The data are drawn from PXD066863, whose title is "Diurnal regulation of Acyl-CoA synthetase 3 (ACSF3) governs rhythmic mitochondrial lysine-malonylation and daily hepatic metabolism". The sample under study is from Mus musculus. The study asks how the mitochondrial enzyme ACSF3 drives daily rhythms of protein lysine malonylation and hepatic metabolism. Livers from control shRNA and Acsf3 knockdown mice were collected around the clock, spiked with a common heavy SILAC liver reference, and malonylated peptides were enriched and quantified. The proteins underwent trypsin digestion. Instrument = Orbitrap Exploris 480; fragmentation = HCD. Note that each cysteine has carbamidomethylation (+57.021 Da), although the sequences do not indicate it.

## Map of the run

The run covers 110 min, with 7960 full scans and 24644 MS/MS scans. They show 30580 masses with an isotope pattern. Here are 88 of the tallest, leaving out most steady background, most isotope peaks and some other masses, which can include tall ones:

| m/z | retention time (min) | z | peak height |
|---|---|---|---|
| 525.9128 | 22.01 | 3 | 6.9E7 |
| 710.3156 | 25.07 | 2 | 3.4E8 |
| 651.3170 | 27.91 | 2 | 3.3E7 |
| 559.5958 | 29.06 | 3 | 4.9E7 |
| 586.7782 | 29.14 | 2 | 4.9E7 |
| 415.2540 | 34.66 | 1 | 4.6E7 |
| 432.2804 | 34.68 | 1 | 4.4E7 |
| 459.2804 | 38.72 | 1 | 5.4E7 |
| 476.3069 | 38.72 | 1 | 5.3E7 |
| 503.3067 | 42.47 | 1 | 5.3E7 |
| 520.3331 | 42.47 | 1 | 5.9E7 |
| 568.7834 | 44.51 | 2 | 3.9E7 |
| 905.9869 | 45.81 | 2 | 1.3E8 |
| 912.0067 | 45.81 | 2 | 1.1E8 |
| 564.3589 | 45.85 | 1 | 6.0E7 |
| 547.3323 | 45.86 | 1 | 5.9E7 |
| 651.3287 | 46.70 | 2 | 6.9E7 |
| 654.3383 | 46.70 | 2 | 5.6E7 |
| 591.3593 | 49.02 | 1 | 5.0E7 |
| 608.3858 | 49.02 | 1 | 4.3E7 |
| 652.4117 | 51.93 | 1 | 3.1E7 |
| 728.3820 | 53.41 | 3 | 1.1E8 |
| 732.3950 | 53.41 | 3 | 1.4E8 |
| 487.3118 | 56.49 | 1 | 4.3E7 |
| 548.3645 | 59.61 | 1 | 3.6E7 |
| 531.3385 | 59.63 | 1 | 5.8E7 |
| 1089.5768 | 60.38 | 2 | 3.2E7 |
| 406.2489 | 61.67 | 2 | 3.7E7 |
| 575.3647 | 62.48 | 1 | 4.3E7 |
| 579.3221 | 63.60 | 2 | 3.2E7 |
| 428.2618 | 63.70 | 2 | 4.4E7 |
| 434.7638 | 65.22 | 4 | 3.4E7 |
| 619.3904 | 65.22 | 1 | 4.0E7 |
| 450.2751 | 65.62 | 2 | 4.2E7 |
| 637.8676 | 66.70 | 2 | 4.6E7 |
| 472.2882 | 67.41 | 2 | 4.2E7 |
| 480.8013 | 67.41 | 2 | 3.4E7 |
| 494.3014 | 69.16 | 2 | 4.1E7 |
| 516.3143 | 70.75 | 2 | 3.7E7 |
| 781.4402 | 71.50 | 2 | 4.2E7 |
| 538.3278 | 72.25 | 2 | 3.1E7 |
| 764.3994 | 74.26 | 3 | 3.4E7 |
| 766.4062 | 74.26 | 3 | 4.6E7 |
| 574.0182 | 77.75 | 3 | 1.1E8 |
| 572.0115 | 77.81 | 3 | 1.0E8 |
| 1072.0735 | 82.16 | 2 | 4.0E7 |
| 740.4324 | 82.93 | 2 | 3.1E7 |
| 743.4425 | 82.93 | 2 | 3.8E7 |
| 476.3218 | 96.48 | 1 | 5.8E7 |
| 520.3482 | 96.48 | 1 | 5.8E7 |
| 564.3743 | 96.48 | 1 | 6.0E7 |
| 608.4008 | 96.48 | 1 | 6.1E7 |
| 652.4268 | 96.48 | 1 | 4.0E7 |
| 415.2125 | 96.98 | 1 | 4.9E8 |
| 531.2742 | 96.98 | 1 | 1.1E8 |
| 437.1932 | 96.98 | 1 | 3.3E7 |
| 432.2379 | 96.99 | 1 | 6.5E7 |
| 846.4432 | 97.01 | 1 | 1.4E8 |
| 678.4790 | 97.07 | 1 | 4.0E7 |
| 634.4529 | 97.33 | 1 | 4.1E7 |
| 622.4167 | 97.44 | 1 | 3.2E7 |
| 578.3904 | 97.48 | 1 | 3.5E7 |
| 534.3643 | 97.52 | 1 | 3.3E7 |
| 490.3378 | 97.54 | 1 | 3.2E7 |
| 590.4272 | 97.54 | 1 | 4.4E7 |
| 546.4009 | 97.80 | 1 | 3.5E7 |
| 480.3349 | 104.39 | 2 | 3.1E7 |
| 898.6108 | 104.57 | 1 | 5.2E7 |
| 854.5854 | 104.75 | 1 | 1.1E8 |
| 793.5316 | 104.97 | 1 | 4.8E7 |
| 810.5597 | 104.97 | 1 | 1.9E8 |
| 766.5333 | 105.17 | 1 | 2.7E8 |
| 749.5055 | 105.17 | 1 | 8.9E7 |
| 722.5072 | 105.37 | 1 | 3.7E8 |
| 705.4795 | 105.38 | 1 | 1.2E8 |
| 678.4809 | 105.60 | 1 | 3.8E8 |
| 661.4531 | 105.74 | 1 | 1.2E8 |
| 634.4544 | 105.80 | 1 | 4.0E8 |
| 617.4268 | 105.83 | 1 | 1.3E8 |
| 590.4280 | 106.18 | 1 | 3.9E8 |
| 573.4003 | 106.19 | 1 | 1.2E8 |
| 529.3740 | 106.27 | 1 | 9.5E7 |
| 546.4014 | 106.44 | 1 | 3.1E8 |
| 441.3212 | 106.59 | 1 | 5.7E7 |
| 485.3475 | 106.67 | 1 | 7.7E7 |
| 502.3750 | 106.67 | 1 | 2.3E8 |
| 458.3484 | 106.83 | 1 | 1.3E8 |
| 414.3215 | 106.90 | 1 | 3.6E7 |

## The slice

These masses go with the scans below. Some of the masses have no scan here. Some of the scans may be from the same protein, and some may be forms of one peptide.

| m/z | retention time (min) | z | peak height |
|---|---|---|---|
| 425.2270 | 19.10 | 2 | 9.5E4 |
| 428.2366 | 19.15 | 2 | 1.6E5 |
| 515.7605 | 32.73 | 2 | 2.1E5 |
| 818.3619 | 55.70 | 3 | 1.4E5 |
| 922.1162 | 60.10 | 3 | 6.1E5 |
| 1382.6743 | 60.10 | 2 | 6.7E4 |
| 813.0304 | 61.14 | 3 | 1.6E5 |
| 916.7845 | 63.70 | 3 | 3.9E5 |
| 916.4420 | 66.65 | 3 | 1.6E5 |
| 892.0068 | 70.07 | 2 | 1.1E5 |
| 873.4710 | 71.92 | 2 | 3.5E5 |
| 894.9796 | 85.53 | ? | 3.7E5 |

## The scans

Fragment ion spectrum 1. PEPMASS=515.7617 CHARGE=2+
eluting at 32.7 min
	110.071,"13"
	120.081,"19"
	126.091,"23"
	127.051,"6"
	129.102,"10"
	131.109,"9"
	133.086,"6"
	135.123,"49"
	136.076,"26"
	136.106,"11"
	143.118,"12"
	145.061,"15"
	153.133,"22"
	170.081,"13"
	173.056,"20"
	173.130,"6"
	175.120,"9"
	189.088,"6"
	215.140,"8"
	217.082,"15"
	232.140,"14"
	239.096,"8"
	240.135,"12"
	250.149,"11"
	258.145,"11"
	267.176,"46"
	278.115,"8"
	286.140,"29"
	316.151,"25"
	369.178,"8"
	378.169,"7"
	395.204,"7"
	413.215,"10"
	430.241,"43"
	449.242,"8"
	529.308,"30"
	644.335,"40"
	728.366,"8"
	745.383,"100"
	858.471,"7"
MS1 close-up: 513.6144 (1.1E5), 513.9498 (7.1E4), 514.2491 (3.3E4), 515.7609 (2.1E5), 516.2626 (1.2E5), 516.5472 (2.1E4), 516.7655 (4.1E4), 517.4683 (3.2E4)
Assigned peaks:
153.133: y1 +K(+6)
267.176: y2 +N
430.241: y3 +Y
529.308: y4 +V
644.335: y5 +D
745.383: y6 +T
858.471: y7 +L
173.056: b2 +DG
286.140: b3 +L
135.123: y1-H2O
136.106: y1-NH3
250.149: y2-NH3
413.215: y3-NH3
449.242: y8-H2O 2+
369.178: b4-H2O
145.061: a2
258.145: a3
189.088: internal TD-CO
215.140: internal LT
217.082: internal TD
278.115: internal YN
316.151: internal TDV
378.169: internal DVY
136.076: immonium Y
Best hit: DGLTDVYNK(+6) - 99%
Protein: Acetyl-CoA acetyltransferase, mitochondrial (Acat1, Q8QZT1)

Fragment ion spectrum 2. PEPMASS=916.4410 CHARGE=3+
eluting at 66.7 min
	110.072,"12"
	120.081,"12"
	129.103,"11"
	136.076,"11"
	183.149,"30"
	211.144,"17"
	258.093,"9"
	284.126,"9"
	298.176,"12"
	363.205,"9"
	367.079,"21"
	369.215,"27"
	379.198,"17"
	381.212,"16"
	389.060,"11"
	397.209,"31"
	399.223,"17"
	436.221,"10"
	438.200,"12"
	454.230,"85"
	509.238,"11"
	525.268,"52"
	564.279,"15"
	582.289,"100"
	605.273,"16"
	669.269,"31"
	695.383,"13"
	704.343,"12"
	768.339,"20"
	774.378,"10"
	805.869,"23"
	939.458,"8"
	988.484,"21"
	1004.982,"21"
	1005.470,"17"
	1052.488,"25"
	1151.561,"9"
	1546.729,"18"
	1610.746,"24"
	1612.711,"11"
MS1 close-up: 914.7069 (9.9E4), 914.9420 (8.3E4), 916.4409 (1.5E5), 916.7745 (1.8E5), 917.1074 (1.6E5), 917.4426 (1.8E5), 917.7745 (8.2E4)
Assigned peaks:
438.200: y4
509.238: y5 +A
669.269: y6 +C
768.339: y7 +V
284.126: b3 +(pyro)-QAT
397.209: b4 +L
454.230: b5 +G
525.268: b6 +A
582.289: b7 +G
129.103: y1-H2O
605.273: y6-CH4SO
704.343: y7-CH4SO
379.198: b4-H2O
436.221: b5-H2O
564.279: b7-H2O
369.215: a4
183.149: internal LP-CO
211.144: internal LP
258.093: internal PC
298.176: internal PIS
399.223: internal PIST
Best hit: (pyro)-QATLGAGLPISTPCTTVNK(mal)VCASGM(ox)K - 90%
Protein: Acetyl-CoA acetyltransferase, mitochondrial (Acat1, Q8QZT1)

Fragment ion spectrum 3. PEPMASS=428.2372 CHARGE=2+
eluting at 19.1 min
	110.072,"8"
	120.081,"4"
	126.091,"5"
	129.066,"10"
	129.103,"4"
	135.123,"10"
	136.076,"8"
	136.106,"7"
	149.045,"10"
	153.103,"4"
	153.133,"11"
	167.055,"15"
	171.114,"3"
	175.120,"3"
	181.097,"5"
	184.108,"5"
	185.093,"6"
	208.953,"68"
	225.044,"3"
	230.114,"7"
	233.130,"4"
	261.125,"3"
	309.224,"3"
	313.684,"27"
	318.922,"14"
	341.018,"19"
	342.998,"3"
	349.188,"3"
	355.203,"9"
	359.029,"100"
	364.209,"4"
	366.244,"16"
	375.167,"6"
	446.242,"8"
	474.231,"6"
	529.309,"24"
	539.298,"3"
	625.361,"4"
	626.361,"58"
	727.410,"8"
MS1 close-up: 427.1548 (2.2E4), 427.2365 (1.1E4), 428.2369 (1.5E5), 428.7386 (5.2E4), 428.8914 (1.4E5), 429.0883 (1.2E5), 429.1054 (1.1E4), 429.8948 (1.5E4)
Assigned peaks:
153.133: y1 +K(+6)
309.224: y3 +GV
366.244: y4 +G
529.309: y5 +Y
626.361: y6 +P
313.684: y6 2+
727.410: y7 +T
364.209: y7 2+
129.066: b2 +GA
230.114: b3 +T
135.123: y1-H2O
136.106: y1-NH3
355.203: y7-H2O 2+
375.167: internal PYGG
136.076: immonium Y
Best hit: GATPYGGVK(+6) - 99%
Protein: Acetyl-CoA acetyltransferase, mitochondrial (Acat1, Q8QZT1)

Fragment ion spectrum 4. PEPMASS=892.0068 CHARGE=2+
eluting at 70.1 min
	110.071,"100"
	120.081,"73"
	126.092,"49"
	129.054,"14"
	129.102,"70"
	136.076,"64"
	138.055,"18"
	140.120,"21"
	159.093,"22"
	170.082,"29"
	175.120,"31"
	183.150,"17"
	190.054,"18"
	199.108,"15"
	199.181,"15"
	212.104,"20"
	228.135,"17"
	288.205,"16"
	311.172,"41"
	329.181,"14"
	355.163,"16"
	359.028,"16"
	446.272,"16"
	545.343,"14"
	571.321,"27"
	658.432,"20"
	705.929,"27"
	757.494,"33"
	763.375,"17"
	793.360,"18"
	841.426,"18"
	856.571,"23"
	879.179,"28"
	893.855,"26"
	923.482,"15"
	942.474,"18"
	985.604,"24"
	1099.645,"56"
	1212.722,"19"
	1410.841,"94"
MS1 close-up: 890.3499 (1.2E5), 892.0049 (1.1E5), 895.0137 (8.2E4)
Assigned peaks:
175.120: y1 +R
288.205: y2 +I
446.272: y4 +SA
545.343: y5 +V
658.432: y6 +I
757.494: y7 +V
856.571: y8 +V
985.604: y9 +E
1099.645: y10 +N
1212.722: y11 +L
1410.841: y13 +PT
705.929: y13 2+
355.163: b3-H2O
311.172: internal TLN-H2O
329.181: internal TLN
Best hit: ASK(mal)PTLNEVVIVSAIR - 90%
Protein: Acetyl-CoA acetyltransferase, mitochondrial (Acat1, Q8QZT1)

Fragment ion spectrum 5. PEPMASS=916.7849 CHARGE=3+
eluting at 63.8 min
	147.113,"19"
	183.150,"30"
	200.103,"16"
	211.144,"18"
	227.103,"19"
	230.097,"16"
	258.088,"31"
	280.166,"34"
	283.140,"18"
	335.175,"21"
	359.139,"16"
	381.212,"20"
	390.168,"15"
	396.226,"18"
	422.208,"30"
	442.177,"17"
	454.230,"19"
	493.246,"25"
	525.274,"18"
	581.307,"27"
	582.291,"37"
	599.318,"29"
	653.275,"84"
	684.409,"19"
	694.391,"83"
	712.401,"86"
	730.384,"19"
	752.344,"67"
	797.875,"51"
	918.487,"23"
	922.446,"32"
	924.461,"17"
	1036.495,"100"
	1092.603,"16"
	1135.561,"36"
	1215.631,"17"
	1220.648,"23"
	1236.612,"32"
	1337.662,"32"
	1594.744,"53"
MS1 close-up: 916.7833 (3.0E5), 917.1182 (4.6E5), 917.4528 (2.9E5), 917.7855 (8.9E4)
Assigned peaks:
147.113: y1 +K
335.175: y3 +GM
422.208: y4 +S
493.246: y5 +A
653.275: y6 +C
752.344: y7 +V
200.103: b2 +QA
599.318: b7
712.401: b8 +L
283.140: b3-H2O
396.226: b4-H2O
454.230: b5-NH3
581.307: b7-H2O
582.291: b7-NH3
694.391: b8-H2O
1092.603: b12-H2O
684.409: a8
183.150: internal LP-CO
211.144: internal LP
359.139: internal TPC
Best hit: QATLGAGLPISTPCTTVNK(mal)VCASGMK - 90%
Protein: Acetyl-CoA acetyltransferase, mitochondrial (Acat1, Q8QZT1)

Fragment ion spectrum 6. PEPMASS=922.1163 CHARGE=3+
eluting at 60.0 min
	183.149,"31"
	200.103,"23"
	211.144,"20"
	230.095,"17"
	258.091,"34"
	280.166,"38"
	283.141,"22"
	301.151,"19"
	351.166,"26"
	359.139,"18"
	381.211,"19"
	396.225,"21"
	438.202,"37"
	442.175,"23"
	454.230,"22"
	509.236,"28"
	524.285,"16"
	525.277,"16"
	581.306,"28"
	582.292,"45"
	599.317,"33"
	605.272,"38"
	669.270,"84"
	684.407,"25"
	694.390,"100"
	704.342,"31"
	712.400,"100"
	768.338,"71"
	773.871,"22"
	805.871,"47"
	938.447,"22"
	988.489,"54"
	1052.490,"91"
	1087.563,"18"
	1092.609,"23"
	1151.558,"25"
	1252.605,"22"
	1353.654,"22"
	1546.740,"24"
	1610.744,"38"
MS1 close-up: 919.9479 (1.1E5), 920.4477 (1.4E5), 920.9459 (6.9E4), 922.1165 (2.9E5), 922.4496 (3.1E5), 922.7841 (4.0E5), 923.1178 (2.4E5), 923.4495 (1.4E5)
Against scan 5, this peptide measures about 15.99 Da heavier. Shared peaks include that scan's b2, b7 and b8. Moved by the same mass: scan 5's y3 to 351.166, y4 to 438.202, y5 to 509.236, y6 to 669.270, y7 to 768.338.
Assigned peaks:
351.166: y3 +GM(ox)K
438.202: y4 +S
509.236: y5 +A
669.270: y6 +C
768.338: y7 +V
200.103: b2 +QA
301.151: b3 +T
599.317: b7
712.400: b8 +L
605.272: y6-CH4SO
704.342: y7-CH4SO
283.141: b3-H2O
396.225: b4-H2O
454.230: b5-NH3
524.285: b6-H2O
581.306: b7-H2O
582.292: b7-NH3
694.390: b8-H2O
1092.609: b12-H2O
684.407: a8
183.149: internal LP-CO
211.144: internal LP
230.095: internal PC-CO
258.091: internal PC
359.139: internal TPC
Best hit: QATLGAGLPISTPCTTVNK(mal)VCASGM(ox)K - 90%
Protein: Acetyl-CoA acetyltransferase, mitochondrial (Acat1, Q8QZT1)

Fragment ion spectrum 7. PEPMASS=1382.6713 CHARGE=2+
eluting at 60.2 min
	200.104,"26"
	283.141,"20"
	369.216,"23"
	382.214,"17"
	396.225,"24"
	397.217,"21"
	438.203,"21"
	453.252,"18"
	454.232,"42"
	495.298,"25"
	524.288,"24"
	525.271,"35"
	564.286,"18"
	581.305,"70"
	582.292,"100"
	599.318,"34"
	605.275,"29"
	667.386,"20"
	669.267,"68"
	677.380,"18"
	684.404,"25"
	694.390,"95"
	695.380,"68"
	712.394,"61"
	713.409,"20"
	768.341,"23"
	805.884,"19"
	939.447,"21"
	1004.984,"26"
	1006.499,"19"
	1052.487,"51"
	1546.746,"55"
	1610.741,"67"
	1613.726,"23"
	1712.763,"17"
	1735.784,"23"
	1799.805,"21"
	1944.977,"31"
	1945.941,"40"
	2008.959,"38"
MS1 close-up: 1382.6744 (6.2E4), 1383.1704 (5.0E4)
The same neutral mass as scan 6, in a different charge state and at about the same time. Recurring here: scan 6's b2, b7, b8, y4, y6 and y7.
Assigned peaks:
438.203: y4
669.267: y6 +CA
768.341: y7 +V
200.104: b2 +QA
599.318: b7
712.394: b8 +L
605.275: y6-CH4SO
283.141: b3-H2O
396.225: b4-H2O
453.252: b5-H2O
454.232: b5-NH3
524.288: b6-H2O
525.271: b6-NH3
581.305: b7-H2O
582.292: b7-NH3
694.390: b8-H2O
695.380: b8-NH3
684.404: a8
Best hit: QATLGAGLPISTPCTTVNK(mal)VCASGM(ox)K - 60%
Protein: Acetyl-CoA acetyltransferase, mitochondrial (Acat1, Q8QZT1), if the peptide is right

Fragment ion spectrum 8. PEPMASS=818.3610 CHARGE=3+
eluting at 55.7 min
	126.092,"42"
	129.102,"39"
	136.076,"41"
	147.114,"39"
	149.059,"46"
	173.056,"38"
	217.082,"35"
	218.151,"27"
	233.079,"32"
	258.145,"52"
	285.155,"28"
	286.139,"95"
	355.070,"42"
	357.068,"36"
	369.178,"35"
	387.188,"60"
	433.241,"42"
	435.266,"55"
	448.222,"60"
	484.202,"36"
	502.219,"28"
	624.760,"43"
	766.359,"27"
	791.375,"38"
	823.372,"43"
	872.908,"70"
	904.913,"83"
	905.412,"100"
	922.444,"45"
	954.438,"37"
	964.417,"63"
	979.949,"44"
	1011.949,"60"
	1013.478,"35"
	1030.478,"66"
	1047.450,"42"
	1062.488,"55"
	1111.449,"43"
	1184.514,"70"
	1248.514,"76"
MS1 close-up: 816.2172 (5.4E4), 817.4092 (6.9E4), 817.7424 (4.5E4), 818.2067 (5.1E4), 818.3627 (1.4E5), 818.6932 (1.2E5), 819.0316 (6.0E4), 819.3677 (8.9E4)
Assigned peaks:
147.114: y1 +K
218.151: y2 +A
433.241: y4 +NT
964.417: y9
1111.449: y10 +M(ox)
1248.514: y11 +H
624.760: y11 2+
173.056: b2 +DG
286.139: b3 +L
387.188: b4 +T
502.219: b5 +D
129.102: y1-H2O
1047.450: y10-CH4SO
1184.514: y11-CH4SO
369.178: b4-H2O
484.202: b5-H2O
258.145: a3
136.076: immonium Y
Best hit: DGLTDVYNK(mal)IHM(ox)GNCAENTAK - 99%
Protein: Acetyl-CoA acetyltransferase, mitochondrial (Acat1, Q8QZT1)

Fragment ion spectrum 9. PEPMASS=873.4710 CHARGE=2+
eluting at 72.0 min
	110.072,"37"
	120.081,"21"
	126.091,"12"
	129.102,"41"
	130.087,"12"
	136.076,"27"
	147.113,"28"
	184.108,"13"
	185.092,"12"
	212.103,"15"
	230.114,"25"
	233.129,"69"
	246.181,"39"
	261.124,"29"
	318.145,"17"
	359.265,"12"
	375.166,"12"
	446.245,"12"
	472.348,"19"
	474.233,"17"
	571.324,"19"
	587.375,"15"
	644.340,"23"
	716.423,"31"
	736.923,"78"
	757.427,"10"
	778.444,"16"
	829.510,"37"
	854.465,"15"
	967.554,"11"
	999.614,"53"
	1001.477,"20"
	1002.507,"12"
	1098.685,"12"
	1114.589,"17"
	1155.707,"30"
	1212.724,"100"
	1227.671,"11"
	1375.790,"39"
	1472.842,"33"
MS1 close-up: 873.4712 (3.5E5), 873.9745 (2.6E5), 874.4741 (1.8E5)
Assigned peaks:
147.113: y1 +K
246.181: y2 +V
359.265: y3 +I
472.348: y4 +L
587.375: y5 +D
716.423: y6 +E
829.510: y7 +L
230.114: b3 +GAT
129.102: y1-H2O
130.087: y1-NH3
212.103: b3-H2O
318.145: internal PYG
375.166: internal PYGG
474.233: internal PYGGV
136.076: immonium Y
Best hit: GATPYGGVK(mal)LEDLIVK - 99%
Protein: Acetyl-CoA acetyltransferase, mitochondrial (Acat1, Q8QZT1)

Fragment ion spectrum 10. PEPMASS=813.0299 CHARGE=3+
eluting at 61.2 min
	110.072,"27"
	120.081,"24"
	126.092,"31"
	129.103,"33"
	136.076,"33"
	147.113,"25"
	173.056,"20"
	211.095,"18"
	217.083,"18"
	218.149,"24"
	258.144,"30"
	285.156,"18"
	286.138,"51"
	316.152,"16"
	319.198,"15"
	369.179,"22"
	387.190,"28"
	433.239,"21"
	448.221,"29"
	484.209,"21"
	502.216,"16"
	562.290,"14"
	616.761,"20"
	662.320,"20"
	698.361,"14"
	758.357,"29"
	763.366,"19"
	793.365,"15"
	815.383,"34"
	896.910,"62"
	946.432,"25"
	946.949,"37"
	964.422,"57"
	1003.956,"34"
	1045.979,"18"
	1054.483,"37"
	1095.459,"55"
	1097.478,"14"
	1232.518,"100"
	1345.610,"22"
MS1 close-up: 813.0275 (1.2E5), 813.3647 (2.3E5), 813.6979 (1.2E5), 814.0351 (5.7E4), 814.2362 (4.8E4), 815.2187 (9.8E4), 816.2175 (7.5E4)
Compared with scan 8, the neutral mass is about 15.99 Da lighter. Recurring here: that scan's b2, b3, b4, b5, y1, y2, y4 and y9. Shifted by that mass, divided by the ion's charge: scan 8's y10 to 1095.459, y11 to 1232.518, y11 2+ to 616.761.
Assigned peaks:
147.113: y1 +K
218.149: y2 +A
319.198: y3 +T
433.239: y4 +N
562.290: y5 +E
793.365: y7 +CA
964.422: y9 +GN
1095.459: y10 +M
1232.518: y11 +H
616.761: y11 2+
1345.610: y12 +I
173.056: b2 +DG
286.138: b3 +L
387.190: b4 +T
502.216: b5 +D
129.103: y1-H2O
369.179: b4-H2O
484.209: b5-H2O
258.144: a3
217.083: internal TD
316.152: internal TDV
110.072: immonium H
136.076: immonium Y
Best hit: DGLTDVYNK(mal)IHMGNCAENTAK - 99%
Protein: Acetyl-CoA acetyltransferase, mitochondrial (Acat1, Q8QZT1)

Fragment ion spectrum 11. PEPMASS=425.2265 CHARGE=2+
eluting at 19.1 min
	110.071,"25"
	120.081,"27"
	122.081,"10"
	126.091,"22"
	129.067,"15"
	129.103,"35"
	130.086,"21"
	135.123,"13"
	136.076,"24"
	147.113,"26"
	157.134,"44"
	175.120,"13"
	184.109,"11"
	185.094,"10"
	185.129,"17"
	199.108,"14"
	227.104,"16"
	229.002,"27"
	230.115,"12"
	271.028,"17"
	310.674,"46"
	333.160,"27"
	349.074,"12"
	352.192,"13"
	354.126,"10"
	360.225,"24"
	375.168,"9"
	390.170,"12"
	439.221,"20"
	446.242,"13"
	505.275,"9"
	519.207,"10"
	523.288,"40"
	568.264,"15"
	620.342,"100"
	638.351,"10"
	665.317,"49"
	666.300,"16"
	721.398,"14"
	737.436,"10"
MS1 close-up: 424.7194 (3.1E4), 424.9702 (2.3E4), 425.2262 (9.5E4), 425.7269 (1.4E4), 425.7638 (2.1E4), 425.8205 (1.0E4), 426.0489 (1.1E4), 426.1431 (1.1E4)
Relative to scan 3, the neutral mass is about 6.02 Da lighter. The peaks in common include scan 3's b2 and b3. Moved by the same mass, divided by the ion's charge: that scan's y1 to 147.113, y4 to 360.225, y5 to 523.288, y6 to 620.342, y6 2+ to 310.674.
Assigned peaks:
147.113: y1 +K
360.225: y4 +GGV
523.288: y5 +Y
620.342: y6 +P
310.674: y6 2+
721.398: y7 +T
129.067: b2 +GA
230.115: b3 +T
129.103: y1-H2O
130.086: y1-NH3
352.192: y7-H2O 2+
375.168: internal PYGG
136.076: immonium Y
Best hit: GATPYGGVK - 99%
Protein: Acetyl-CoA acetyltransferase, mitochondrial (Acat1, Q8QZT1)

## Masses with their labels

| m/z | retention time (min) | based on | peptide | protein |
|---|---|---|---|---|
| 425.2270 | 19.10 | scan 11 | GATPYGGVK | Acat1 |
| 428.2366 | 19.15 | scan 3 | GATPYGGVK(+6) | Acat1 |
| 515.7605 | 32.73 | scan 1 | DGLTDVYNK(+6) | Acat1 |
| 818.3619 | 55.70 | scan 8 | DGLTDVYNK(mal)IHM(ox)GNCAENTAK | Acat1 |
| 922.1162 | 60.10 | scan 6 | QATLGAGLPISTPCTTVNK(mal)VCASGM(ox)K | Acat1 |
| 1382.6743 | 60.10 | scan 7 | QATLGAGLPISTPCTTVNK(mal)VCASGM(ox)K (uncertain) | Acat1, if the peptide is right |
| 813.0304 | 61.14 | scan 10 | DGLTDVYNK(mal)IHMGNCAENTAK | Acat1 |
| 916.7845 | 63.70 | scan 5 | QATLGAGLPISTPCTTVNK(mal)VCASGMK | Acat1 |
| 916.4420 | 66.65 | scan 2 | (pyro)-QATLGAGLPISTPCTTVNK(mal)VCASGM(ox)K | Acat1 |
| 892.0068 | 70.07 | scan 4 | ASK(mal)PTLNEVVIVSAIR | Acat1 |
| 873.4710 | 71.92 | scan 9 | GATPYGGVK(mal)LEDLIVK | Acat1 |
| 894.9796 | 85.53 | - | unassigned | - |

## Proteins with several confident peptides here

- Scans 1, 2, 3, 4, 5, 6, 8, 9, 10 and 11: 6 peptides of Acetyl-CoA acetyltransferase, mitochondrial (Acat1, Q8QZT1). These scans cover residues 31-46, 103-128 and 163-199 of its 424 residues. Scan 7 may belong here too.